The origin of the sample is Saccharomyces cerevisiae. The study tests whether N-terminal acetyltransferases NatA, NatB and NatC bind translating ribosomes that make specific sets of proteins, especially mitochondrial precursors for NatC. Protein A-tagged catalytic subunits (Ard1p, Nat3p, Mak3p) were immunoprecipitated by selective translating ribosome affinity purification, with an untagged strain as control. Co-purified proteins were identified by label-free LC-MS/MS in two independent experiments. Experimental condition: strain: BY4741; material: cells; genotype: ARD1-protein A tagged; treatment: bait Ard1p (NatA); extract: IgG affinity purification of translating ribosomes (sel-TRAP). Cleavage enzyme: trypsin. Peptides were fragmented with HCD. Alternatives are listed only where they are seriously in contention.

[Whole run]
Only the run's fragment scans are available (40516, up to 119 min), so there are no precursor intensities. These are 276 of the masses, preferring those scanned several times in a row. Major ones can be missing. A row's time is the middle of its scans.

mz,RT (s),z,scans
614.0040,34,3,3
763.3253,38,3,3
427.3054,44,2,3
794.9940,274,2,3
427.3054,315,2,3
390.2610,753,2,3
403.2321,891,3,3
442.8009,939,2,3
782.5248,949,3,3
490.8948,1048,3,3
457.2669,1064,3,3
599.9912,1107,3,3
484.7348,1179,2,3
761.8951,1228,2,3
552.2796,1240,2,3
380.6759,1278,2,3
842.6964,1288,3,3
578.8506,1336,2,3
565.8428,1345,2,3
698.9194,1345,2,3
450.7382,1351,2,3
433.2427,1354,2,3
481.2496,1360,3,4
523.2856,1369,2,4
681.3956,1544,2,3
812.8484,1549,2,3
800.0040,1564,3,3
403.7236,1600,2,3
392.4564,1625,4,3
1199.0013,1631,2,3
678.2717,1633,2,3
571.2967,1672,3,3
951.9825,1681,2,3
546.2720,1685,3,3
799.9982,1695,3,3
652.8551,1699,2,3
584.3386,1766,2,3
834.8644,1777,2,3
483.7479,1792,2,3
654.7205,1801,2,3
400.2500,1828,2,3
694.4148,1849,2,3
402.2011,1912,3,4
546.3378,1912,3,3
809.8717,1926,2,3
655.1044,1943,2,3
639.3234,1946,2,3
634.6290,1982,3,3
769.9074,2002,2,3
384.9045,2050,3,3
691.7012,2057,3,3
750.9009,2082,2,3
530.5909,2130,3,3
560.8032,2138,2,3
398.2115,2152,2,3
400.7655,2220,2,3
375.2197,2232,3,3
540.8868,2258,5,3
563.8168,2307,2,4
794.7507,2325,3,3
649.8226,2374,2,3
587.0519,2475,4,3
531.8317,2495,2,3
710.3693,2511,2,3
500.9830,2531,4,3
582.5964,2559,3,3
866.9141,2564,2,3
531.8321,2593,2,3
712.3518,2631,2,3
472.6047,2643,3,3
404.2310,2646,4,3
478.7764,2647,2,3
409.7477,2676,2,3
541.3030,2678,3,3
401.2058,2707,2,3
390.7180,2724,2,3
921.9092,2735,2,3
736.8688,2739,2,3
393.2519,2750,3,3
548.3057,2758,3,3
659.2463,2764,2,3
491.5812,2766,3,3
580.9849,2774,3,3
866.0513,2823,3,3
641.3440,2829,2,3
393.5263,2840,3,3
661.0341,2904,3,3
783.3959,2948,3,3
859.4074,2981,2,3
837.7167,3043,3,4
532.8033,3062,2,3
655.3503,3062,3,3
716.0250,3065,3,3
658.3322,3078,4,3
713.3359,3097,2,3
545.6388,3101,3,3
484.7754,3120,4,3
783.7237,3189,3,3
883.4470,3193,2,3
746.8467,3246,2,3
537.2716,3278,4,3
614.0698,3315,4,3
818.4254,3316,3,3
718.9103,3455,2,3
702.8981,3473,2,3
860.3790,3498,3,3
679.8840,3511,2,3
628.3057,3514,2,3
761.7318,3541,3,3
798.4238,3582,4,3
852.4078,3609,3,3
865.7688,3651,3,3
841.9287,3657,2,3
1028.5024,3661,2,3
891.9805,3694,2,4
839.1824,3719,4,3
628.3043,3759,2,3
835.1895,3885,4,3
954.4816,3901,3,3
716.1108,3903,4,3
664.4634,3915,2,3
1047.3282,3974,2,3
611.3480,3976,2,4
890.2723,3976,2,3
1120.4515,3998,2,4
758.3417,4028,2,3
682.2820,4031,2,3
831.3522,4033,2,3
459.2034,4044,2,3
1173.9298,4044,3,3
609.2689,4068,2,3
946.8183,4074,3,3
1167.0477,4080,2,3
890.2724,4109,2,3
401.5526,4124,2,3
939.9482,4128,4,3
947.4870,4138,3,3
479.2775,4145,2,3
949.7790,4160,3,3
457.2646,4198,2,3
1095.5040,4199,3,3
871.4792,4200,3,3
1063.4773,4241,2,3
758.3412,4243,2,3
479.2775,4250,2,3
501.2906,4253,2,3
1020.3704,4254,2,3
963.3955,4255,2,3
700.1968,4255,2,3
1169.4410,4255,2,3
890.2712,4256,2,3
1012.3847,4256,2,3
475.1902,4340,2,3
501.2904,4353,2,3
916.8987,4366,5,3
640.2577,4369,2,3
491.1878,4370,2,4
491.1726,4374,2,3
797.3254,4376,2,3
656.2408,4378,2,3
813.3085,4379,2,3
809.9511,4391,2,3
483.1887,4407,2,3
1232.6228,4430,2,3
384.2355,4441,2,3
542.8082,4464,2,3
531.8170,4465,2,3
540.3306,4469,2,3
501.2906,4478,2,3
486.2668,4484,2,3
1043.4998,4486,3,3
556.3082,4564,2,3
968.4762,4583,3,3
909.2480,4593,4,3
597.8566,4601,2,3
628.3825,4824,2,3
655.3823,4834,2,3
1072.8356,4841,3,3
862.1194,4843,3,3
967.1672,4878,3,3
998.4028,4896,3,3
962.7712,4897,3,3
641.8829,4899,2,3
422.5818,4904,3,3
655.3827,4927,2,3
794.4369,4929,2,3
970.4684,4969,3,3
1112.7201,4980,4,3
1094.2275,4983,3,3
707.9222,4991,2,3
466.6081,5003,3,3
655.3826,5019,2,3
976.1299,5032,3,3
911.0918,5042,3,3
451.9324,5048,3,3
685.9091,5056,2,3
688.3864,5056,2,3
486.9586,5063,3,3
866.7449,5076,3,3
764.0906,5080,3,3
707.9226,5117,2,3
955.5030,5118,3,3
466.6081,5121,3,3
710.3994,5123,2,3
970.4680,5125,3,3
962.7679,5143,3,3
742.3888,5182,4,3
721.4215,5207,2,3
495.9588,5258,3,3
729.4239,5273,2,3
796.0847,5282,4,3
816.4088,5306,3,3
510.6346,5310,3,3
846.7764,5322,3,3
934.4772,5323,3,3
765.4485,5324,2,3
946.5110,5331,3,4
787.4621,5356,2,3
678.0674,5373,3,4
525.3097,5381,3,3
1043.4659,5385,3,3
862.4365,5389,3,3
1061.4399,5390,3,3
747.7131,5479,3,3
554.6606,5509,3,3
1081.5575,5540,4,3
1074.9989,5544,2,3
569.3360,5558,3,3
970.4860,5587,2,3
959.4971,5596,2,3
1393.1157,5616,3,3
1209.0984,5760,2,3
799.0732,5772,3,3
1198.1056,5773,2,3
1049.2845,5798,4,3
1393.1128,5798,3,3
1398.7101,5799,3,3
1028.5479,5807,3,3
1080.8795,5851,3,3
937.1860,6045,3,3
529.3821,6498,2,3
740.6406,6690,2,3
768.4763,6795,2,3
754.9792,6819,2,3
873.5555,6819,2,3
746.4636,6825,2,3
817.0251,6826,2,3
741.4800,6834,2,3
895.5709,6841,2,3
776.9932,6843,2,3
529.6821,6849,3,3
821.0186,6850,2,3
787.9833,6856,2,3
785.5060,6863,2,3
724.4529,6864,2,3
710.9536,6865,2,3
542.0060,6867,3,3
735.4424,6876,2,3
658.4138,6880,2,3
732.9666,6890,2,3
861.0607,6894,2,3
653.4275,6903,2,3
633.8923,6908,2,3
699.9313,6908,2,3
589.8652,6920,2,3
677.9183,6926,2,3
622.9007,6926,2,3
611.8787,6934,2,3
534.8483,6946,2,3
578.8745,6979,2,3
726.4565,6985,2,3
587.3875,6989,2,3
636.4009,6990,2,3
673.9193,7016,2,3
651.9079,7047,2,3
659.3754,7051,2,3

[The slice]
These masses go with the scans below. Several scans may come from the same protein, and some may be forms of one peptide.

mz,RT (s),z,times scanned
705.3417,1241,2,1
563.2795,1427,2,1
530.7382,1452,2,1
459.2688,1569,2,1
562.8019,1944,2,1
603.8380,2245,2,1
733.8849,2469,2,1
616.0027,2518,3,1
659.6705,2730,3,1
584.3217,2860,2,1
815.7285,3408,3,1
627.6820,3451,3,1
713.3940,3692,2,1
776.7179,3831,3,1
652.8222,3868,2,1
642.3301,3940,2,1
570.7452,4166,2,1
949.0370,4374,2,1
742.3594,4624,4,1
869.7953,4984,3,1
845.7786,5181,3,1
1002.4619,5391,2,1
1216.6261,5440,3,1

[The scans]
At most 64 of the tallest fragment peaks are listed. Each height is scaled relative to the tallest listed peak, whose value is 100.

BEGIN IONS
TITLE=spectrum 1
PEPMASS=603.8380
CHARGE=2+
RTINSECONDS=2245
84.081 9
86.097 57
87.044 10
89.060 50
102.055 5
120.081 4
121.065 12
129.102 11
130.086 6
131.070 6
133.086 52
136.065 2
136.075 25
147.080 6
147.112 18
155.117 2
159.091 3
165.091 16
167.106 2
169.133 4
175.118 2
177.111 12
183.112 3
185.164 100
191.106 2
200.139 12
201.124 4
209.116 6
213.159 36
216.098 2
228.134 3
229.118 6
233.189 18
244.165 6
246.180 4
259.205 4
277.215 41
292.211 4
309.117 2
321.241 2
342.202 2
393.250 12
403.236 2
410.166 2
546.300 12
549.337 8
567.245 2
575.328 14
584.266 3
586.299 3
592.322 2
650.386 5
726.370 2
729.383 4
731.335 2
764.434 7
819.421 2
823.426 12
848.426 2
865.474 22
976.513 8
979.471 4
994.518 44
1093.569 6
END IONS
Peaks accounted for:
  147.11 y1
  246.18 y2
  393.25 y3
  549.34 y5
  650.39 y6
  764.43 y7
  865.47 y8
  994.52 y9
  213.16 b2
  342.20 b3
  129.10 y1-H2O
  130.09 y1-NH3
  976.51 y9-H2O
  185.16 a2
  201.12 internal-VE-CO
  216.10 internal-TN
  229.12 internal-VE
  403.24 internal-GVFV
  84.08 imm K-NH3
  86.10 imm L/I
  102.06 imm E
  120.08 imm F
Possible sequences: {"LVETNTGVFVK": "99%"}
From: Ribosome biogenesis protein RLP7 (RLP7, P40693)

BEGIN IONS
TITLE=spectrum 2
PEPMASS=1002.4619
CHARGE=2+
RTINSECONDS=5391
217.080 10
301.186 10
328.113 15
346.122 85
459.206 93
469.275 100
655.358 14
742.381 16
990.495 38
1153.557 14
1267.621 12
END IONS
Peaks accounted for:
  301.19 y3
  469.28 y5
  655.36 y6
  742.38 y7
  990.50 y9
  1153.56 y10
  1267.62 y11
  217.08 b2
  346.12 b3
  459.21 b4
  328.11 b3-H2O
Possible sequences: {"[+42.0106]-SSELMFNYTFSWPAGPK": "99%"}
From: Cruciform DNA-recognizing protein 1 (CRP1, P38845)

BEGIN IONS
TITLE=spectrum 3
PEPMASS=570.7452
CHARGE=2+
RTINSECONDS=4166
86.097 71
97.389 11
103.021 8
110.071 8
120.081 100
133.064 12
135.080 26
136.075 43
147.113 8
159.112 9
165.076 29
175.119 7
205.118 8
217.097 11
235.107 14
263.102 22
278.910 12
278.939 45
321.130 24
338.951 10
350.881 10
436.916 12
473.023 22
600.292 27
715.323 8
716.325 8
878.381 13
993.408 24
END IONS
Peaks accounted for:
  175.12 y1
  600.29 y4
  715.32 y5
  878.38 y6
  993.41 y7
  263.10 b2
  235.11 a2
  120.08 imm F
  136.08 imm Y
Possible sequences: {"FDYDMFFR": "99%"}
From: AP-1-like transcription factor YAP1 (YAP1, P19880)

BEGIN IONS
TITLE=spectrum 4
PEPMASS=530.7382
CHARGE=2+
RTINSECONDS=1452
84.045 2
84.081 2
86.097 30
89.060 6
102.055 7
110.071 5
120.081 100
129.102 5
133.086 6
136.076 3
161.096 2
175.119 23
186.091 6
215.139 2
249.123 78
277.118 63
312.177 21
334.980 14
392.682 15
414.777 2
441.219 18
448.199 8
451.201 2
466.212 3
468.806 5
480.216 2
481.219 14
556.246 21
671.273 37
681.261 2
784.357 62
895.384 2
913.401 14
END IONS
Peaks accounted for:
  175.12 y1
  312.18 y2
  441.22 y3
  556.25 y4
  671.27 y5
  784.36 y6
  392.68 y6²⁺
  913.40 y7
  277.12 b2
  895.38 y7-H2O
  448.20 y7-H2O²⁺
  249.12 a2
  84.05 imm E-H2O
  86.10 imm L/I
  102.06 imm E
  110.07 imm H
  120.08 imm F
Possible sequences: {"FEIDDEHR": "99%"}
From: Small ribosomal subunit protein eS6A (RPS6A, P0CX37)

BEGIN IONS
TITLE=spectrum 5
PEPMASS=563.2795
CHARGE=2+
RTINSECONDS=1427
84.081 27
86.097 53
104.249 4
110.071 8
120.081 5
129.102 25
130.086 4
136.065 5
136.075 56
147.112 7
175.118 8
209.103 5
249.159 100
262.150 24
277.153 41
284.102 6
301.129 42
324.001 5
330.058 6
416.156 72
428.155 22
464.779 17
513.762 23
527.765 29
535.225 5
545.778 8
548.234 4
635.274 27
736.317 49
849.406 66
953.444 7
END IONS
Peaks accounted for:
  175.12 y1
  262.15 y2
  548.23 y5
  635.27 y6
  736.32 y7
  849.41 y8
  277.15 b2
  249.16 a2
  86.10 imm L/I
  136.08 imm Y
Possible sequences: {"YIITSGNDSR": "99%"}
From: Pre-rRNA-processing protein IPI3 (IPI3, P53877)

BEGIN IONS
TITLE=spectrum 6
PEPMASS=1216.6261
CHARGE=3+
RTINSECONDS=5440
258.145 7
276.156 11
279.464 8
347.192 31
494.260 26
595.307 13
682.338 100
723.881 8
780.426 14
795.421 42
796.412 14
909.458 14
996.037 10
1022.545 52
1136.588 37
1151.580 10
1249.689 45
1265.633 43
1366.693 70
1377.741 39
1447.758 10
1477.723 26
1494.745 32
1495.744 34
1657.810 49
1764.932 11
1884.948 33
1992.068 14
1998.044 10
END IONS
Peaks accounted for:
  276.16 y2
  347.19 y3
  494.26 y4
  595.31 y5
  682.34 y6
  795.42 y7
  1151.58 y10
  1265.63 y11
  1366.69 y12
  1494.75 y13
  1657.81 y14
  1884.95 y16
  1998.04 y17
  780.43 b7
  909.46 b8
  1022.55 b9
  1136.59 b10
  1249.69 b11
  1377.74 b12
  996.04 b17²⁺
  258.15 y2-H2O
  1477.72 y13-NH3
  1447.76 b13-NH3
  723.88 b13-H2O²⁺
  1495.74 y13+i
Possible sequences: {"IITHSLDELNLQSWLNLYQTNENLISTFAEK": "99%"}
From: SWI5-dependent HO expression protein 3 (SHE3, P38272)

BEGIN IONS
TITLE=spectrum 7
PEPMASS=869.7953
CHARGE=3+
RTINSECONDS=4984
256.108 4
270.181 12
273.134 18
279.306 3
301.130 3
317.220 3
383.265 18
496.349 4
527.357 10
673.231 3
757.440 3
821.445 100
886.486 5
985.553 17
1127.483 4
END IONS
Peaks accounted for:
  317.22 y3
  527.36 y5
  757.44 y7
  886.49 y8
  985.55 y9
  270.18 b3
  383.27 b4
  496.35 b5
  673.23 internal-PDTEDD
Possible sequences: {"GVIILPDTEDDINNIVEETPLLGK": "90%"}
From: Oxysterol-binding protein homolog 3 (OSH3, P38713)

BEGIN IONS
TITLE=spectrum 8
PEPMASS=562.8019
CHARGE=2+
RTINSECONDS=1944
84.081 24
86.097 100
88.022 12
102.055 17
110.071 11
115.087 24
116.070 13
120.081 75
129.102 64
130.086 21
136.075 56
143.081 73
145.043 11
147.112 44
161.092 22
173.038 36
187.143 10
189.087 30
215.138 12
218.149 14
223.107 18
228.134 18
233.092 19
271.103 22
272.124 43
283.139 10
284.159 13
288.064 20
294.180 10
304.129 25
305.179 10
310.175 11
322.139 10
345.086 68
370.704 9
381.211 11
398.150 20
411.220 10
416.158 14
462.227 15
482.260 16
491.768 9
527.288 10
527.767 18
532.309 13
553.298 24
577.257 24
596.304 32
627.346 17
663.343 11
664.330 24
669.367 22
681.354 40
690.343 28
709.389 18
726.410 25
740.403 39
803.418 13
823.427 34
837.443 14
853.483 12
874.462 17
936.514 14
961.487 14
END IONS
Peaks accounted for:
  147.11 y1
  310.18 y2
  411.22 y3
  596.30 y5
  709.39 y6
  823.43 y7
  936.51 y8
  189.09 b2
  129.10 y1-H2O
  130.09 y1-NH3
  284.16 b3-H2O
  161.09 a2
  84.08 imm K-NH3
  86.10 imm L/I
  136.08 imm Y
Possible sequences: {"STLNIANTYK": "98%"}
From: Oxalate--CoA ligase (PCS60, P38137)

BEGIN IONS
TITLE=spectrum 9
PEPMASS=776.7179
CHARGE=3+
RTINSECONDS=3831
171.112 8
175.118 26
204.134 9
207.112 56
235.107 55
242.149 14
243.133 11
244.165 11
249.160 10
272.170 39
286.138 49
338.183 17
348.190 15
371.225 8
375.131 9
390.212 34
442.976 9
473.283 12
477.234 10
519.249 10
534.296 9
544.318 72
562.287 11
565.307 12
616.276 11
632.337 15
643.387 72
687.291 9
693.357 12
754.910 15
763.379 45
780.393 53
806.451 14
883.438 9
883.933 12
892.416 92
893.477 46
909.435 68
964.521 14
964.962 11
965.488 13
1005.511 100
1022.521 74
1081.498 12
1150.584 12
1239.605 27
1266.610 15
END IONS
Peaks accounted for:
  175.12 y1
  338.18 y2
  565.31 y4
  693.36 y5
  780.39 y6
  909.44 y7
  1022.52 y8
  242.15 b2
  616.28 b5
  763.38 y6-NH3
  892.42 y7-NH3
  1005.51 y8-NH3
  243.13 internal-LE
  375.13 internal-NME
Possible sequences: {"LQNMEVNYNSLLESQNLYR": "99%"}
From: SWI5-dependent HO expression protein 3 (SHE3, P38272)

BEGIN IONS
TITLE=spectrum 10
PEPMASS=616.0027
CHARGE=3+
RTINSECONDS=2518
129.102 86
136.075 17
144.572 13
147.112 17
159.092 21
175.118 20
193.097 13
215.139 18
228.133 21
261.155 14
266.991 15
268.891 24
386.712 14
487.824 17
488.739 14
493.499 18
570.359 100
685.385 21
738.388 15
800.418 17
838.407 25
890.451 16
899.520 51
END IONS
Peaks accounted for:
  147.11 y1
  261.16 y2
  570.36 y5
  685.39 y6
  899.52 y8
  800.42 b7
  129.10 y1-H2O
Possible sequences: {"AKKDEEVFTLDPIVNK": "90%"}
From: Cruciform DNA-recognizing protein 1 (CRP1, P38845)

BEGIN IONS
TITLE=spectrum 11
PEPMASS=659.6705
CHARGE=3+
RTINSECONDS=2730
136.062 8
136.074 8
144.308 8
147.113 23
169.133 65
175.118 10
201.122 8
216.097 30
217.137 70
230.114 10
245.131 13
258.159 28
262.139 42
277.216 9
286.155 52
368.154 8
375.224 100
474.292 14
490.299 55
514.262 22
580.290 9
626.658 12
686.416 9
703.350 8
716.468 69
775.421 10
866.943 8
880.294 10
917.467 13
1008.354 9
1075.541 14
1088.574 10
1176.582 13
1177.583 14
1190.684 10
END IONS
Peaks accounted for:
  147.11 y1
  262.14 y5²⁺
  580.29 y6
  917.47 y9
  1075.54 y11
  1176.58 y12
  866.94 y17²⁺
  245.13 b2
  217.14 a2
  1177.58 y12+i
Possible sequences: {"LMSQLDLTSASHLGTSTSK": "90%"}
From: Serine/threonine-protein kinase CLA4 (CLA4, P48562)

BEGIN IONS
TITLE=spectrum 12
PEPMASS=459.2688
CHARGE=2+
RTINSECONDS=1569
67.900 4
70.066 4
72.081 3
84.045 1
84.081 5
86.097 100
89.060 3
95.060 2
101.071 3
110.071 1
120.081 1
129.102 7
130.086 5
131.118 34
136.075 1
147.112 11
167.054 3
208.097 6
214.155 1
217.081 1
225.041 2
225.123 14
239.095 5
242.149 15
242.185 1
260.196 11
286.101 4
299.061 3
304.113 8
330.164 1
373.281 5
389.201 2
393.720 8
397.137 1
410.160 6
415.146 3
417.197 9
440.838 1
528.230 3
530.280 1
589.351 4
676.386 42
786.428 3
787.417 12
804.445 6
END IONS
Peaks accounted for:
  147.11 y1
  260.20 y2
  373.28 y3
  589.35 y5
  676.39 y6
  804.45 y7
  242.15 b2
  129.10 y1-H2O
  130.09 y1-NH3
  242.19 y2-H2O
  786.43 y7-H2O
  787.42 y7-NH3
  393.72 y7-H2O²⁺
  225.12 b2-NH3
  528.23 b5-NH3
  214.16 a2
  217.08 internal-SE
  286.10 internal-SSE-H2O
  304.11 internal-SSE
  330.16 internal-SEI
  417.20 internal-SSEI
  84.05 imm E-H2O
  84.08 imm K-NH3
  86.10 imm L/I
  101.07 imm Q
Possible sequences: {"LQSSEILK": "99%"}
From: Oxalate--CoA ligase (PCS60, P38137)

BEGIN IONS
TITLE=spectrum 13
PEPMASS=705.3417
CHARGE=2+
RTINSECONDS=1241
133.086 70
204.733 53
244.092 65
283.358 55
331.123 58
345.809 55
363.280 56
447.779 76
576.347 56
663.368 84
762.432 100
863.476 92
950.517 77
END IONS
Peaks accounted for:
  663.37 y6
  762.43 y7
  863.48 y8
  950.52 y9
  331.12 b3
  244.09 internal-NE
Possible sequences: {"ESNESTVSSLQTK": "90%"}
From: Uncharacterized protein YJR011C (YJR011C, P47086)

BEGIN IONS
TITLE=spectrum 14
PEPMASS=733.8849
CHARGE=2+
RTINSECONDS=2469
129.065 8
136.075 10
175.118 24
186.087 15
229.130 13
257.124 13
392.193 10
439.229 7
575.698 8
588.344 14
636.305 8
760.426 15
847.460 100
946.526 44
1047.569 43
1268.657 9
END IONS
Peaks accounted for:
  175.12 y1
  588.34 y6
  760.43 y8
  847.46 y9
  946.53 y10
  1047.57 y11
  129.07 b2
  186.09 b3
  257.12 b4
  229.13 a4
  136.08 imm Y
Possible sequences: {"AGGAYTVSTAAAATVR": "99%"}
From: Large ribosomal subunit protein eL43A (RPL43A, P0CX25)

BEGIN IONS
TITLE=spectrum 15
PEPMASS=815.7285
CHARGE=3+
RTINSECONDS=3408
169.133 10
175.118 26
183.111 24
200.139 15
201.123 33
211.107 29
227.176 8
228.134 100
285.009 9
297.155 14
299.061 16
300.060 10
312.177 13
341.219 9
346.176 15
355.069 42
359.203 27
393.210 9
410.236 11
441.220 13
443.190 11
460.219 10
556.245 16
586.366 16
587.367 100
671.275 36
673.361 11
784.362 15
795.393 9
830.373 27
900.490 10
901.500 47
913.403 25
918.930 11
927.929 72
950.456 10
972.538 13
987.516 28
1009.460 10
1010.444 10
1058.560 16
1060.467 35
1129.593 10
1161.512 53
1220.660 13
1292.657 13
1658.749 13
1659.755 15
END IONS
Compared with scan 4, this peptide measures about 1384.70 Da heavier. Recurring here: that scan's y1, y2, y3, y4, y5, y6 and y7.
Peaks accounted for:
  175.12 y1
  312.18 y2
  441.22 y3
  556.25 y4
  671.28 y5
  784.36 y6
  913.40 y7
  1060.47 y8
  1161.51 y9
  1658.75 y14
  927.93 y16²⁺
  1009.46 y17²⁺
  228.13 b2
  341.22 b3
  918.93 y16-H2O²⁺
  211.11 b2-NH3
  410.24 b4-H2O
  200.14 a2
  183.11 internal-IS-H2O
  201.12 internal-IS
  1659.76 y14+i
Possible sequences: {"LNISYPVN[-17.0265]GSQKTFEIDDEHR": "55%", "LNISYPVNGSQ[-17.0265]KTFEIDDEHR": "10%"}
The doubt is over which residue is modified.
From: Small ribosomal subunit protein eS6A (RPS6A, P0CX37), if the peptide is right

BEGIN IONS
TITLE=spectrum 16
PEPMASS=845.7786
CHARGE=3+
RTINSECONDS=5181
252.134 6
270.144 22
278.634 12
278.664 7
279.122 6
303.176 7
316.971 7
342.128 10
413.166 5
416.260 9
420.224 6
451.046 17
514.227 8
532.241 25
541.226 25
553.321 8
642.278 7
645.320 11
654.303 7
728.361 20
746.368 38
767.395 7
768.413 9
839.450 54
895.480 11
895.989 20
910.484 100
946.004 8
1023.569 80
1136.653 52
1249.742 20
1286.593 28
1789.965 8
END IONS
Peaks accounted for:
  303.18 y3
  416.26 y4
  553.32 y5
  768.41 y7
  839.45 y8
  420.22 y8²⁺
  910.48 y9
  1023.57 y10
  1136.65 y11
  1249.74 y12
  1789.97 y17
  895.48 y17²⁺
  946.00 y18²⁺
  270.14 b3
  532.24 b5
  645.32 b6
  746.37 b7
  1286.59 b12
  252.13 b3-H2O
  514.23 b5-H2O
  728.36 b7-H2O
  342.13 internal-PED
  413.17 internal-PEDA
  541.23 internal-PEDAQ
  895.99 y17²⁺+i
Possible sequences: {"PATFDLTPEDAQLLLAANTHLGAR": "99%"}
From: Small ribosomal subunit protein uS2B (RPS0B, P46654) (or a close relative)

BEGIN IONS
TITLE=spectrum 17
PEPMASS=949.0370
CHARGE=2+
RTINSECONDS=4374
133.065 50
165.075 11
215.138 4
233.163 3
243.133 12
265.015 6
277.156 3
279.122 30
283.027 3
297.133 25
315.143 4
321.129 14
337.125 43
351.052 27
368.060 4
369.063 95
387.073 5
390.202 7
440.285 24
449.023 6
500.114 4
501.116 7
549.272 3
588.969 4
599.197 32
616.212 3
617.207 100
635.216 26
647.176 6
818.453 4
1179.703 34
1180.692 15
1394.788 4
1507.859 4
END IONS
Peaks accounted for:
  440.29 y4
  1179.70 y11
  1394.79 y13
  1507.86 y14
  243.13 b2
  390.20 b3
  215.14 a2
Possible sequences: {"EIFLSQPSLLELSPPVK": "90%"}
From: Serine/threonine-protein phosphatase PP-Z1 (PPZ1, P26570)

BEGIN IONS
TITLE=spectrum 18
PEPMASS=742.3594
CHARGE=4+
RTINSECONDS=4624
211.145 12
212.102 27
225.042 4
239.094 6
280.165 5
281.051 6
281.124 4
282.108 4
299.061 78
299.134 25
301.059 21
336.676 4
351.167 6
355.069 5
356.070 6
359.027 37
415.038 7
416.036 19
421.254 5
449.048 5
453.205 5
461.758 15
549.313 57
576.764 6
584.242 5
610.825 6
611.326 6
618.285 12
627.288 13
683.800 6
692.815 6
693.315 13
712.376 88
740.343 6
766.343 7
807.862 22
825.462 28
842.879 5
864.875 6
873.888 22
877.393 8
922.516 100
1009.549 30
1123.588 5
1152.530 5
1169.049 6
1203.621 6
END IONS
Peaks accounted for:
  421.25 y3
  549.31 y5
  712.38 y6
  825.46 y7
  922.52 y8
  461.76 y8²⁺
  1009.55 y9
  1123.59 y10
  610.83 y11²⁺
  453.21 b4
  584.24 b5
  740.34 b7
  877.39 b8
  1152.53 b10
  576.76 b10²⁺
  627.29 b11²⁺
  692.82 b12²⁺
  766.34 b13²⁺
  873.89 b15²⁺
  1203.62 y11-NH3
  618.29 b11-H2O²⁺
  683.80 b12-H2O²⁺
  807.86 b14-H2O²⁺
  864.88 b15-H2O²⁺
  211.15 internal-PL
  212.10 internal-NP
  281.12 internal-PNS-H2O
  299.13 internal-PNS
  611.33 y11²⁺+i
Possible sequences: {"DLSHMVGHFQTMFTNPNSPLYGAVFR": "99%"}
From: Oxalate--CoA ligase (PCS60, P38137)

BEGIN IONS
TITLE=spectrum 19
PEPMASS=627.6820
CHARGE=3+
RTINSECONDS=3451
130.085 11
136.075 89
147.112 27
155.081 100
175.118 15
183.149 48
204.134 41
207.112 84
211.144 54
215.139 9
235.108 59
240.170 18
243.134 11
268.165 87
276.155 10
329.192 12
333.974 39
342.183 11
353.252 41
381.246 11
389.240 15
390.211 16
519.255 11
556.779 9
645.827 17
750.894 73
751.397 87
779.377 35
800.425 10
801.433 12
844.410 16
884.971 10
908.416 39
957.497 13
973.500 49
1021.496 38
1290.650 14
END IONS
Peaks accounted for:
  147.11 y1
  276.16 y2
  389.24 y3
  973.50 y9
  1290.65 y12
  645.83 y12²⁺
  750.89 y14²⁺
  211.14 b2
  268.17 b3
  381.25 b4
  130.09 y1-NH3
  183.15 a2
  240.17 a3
  353.25 a4
  155.08 internal-PG
  215.14 internal-IE-CO
  243.13 internal-IE
  342.18 internal-PLM
  136.08 imm Y
  751.40 y14²⁺+i
Possible sequences: {"IPGIPLMSVGGHAYVIEK": "90%"}
From: rRNA-processing protein FCF1 (FCF1, Q05498)
Further peaks fit a co-eluting peptide: AYLEM[+15.9949]LEWGK (2+), giving y2 204.13, b2 235.11, y3 390.21, y4 519.26, y6 779.38, y7 908.42, y8 1021.50

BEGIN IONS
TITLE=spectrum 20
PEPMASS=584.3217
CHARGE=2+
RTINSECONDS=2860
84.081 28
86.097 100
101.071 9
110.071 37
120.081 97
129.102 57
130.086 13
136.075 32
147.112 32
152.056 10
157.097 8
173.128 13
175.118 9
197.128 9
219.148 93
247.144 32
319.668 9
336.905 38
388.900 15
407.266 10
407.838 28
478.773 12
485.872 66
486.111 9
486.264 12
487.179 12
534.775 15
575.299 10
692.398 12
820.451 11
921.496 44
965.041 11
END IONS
Peaks accounted for:
  147.11 y1
  407.27 y3
  692.40 y6
  820.45 y7
  921.50 y8
  247.14 b2
  129.10 y1-H2O
  130.09 y1-NH3
  219.15 a2
  84.08 imm K-NH3
  86.10 imm L/I
  101.07 imm Q
  120.08 imm F
Possible sequences: {"FVTQGEVLFK": "85%"}
From: Oxysterol-binding protein homolog 3 (OSH3, P38713)

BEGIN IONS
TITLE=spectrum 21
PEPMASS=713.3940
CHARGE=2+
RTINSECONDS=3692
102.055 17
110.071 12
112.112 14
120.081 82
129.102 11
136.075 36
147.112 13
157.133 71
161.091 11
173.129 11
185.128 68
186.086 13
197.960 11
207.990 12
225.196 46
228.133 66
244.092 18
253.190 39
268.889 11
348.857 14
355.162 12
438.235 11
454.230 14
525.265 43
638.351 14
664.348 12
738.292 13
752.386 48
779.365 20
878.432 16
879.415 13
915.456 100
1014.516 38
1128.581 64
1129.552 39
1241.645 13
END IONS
Peaks accounted for:
  147.11 y1
  438.24 y4
  525.27 y5
  638.35 y6
  752.39 y7
  915.46 y8
  1014.52 y9
  1128.58 y10
  1241.65 y11
  185.13 b2
  129.10 y1-H2O
  157.13 a2
  228.13 internal-IN
  120.08 imm F
  136.08 imm Y
Possible sequences: {"ALINVYNLSGSFK": "99%"}
From: Pre-rRNA-processing protein IPI3 (IPI3, P53877)

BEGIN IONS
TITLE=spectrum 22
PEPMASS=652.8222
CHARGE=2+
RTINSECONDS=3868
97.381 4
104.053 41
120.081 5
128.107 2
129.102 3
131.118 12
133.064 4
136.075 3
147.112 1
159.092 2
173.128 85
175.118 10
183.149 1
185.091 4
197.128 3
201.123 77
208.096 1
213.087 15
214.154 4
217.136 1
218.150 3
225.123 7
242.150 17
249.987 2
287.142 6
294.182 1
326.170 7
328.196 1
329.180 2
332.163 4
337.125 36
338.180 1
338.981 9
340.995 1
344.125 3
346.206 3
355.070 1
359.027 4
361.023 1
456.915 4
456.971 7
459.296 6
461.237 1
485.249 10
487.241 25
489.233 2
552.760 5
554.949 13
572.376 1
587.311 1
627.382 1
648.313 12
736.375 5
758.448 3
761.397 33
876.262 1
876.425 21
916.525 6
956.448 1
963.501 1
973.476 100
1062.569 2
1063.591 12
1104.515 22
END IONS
Peaks accounted for:
  175.12 y1
  338.18 y2
  485.25 y3
  648.31 y4
  761.40 y5
  876.43 y6
  973.48 y7
  487.24 y7²⁺
  1104.52 y8
  552.76 y8²⁺
  201.12 b2
  332.16 b3
  956.45 y7-NH3
  173.13 a2
  185.09 internal-PD-CO
  213.09 internal-PD
  326.17 internal-PDL
  344.13 internal-MPD
  489.23 internal-PDLY
  104.05 imm M
  120.08 imm F
  136.08 imm Y
Possible sequences: {"SIMPDLYFYR": "99%"}
From: Small ribosomal subunit protein uS2B (RPS0B, P46654) (or a close relative)

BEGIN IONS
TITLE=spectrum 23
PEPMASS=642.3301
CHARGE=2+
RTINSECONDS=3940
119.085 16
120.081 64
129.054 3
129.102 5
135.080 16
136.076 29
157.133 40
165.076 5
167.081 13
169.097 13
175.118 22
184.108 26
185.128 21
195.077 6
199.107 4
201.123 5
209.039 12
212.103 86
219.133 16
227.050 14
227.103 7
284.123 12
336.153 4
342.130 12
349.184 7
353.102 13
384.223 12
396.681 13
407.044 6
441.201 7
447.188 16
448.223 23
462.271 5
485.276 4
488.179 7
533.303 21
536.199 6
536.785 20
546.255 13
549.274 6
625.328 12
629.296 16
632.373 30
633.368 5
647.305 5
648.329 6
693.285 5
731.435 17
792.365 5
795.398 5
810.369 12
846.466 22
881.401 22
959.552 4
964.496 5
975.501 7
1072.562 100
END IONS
Peaks accounted for:
  175.12 y1
  349.18 y3
  462.27 y4
  533.30 y5
  632.37 y6
  731.44 y7
  846.47 y8
  975.50 y9
  1072.56 y10
  536.79 y10²⁺
  212.10 b2
  195.08 b2-NH3
  536.20 b5-NH3
  184.11 a2
  157.13 internal-AI-CO
  185.13 internal-AI
  199.11 internal-PE-CO
  201.12 internal-IS
  227.10 internal-PE
  342.13 internal-PED
Possible sequences: {"PNPEDVVAISSR": "99%"}
From: Small ribosomal subunit protein uS2B (RPS0B, P46654) (or a close relative)

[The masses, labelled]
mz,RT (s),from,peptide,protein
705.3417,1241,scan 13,ESNESTVSSLQTK,YJR011C
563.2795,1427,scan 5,YIITSGNDSR,IPI3
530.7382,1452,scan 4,FEIDDEHR,RPS6A
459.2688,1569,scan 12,LQSSEILK,PCS60
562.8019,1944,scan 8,STLNIANTYK,PCS60
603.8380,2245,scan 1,LVETNTGVFVK,RLP7
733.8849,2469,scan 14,AGGAYTVSTAAAATVR,RPL43A
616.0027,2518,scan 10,AKKDEEVFTLDPIVNK,CRP1
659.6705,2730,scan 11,LMSQLDLTSASHLGTSTSK,CLA4
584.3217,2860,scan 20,FVTQGEVLFK,OSH3
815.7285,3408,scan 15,LNISYPVN[-17.0265]GSQKTFEIDDEHR (uncertain),"RPS6A, if the peptide is right"
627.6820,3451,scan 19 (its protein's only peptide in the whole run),IPGIPLMSVGGHAYVIEK,FCF1 (rests on one peptide)
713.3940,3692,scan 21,ALINVYNLSGSFK,IPI3
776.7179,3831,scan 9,LQNMEVNYNSLLESQNLYR,SHE3
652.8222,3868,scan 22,SIMPDLYFYR,RPS0B (or a close relative)
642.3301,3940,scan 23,PNPEDVVAISSR,RPS0B (or a close relative)
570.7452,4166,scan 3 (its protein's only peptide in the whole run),FDYDMFFR,YAP1 (rests on one peptide)
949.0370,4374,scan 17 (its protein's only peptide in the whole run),EIFLSQPSLLELSPPVK,PPZ1 (rests on one peptide)
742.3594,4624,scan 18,DLSHMVGHFQTMFTNPNSPLYGAVFR,PCS60
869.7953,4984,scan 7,GVIILPDTEDDINNIVEETPLLGK,OSH3
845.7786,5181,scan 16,PATFDLTPEDAQLLLAANTHLGAR,RPS0B (or a close relative)
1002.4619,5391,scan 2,[+42.0106]-SSELMFNYTFSWPAGPK,CRP1
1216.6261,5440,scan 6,IITHSLDELNLQSWLNLYQTNENLISTFAEK,SHE3

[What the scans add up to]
- Scans 2 and 10: 2 peptides of Cruciform DNA-recognizing protein 1 (CRP1, P38845). These scans cover residues 2-18 and 358-373 of its 465 residues.
- Scans 5 and 21: 2 peptides of Pre-rRNA-processing protein IPI3 (IPI3, P53877). These scans cover residues 53-65 and 153-162 of its 555 residues.
- Scans 6 and 9: 2 peptides of SWI5-dependent HO expression protein 3 (SHE3, P38272). These scans cover residues 151-169 and 235-265 of its 425 residues.
- Scans 7 and 20: 2 peptides of Oxysterol-binding protein homolog 3 (OSH3, P38713). These scans cover residues 480-489 and 525-548 of its 996 residues.
- Scans 8, 12 and 18: 3 peptides of Oxalate--CoA ligase (PCS60, P38137). These scans cover residues 36-61, 122-129 and 217-226 of its 543 residues.
- Scans 16, 22 and 23: 3 peptides of Small ribosomal subunit protein uS2B (RPS0B, P46654). These scans cover residues 4-27, 68-79 and 196-205 of its 252 residues. Each could also come from a close relative.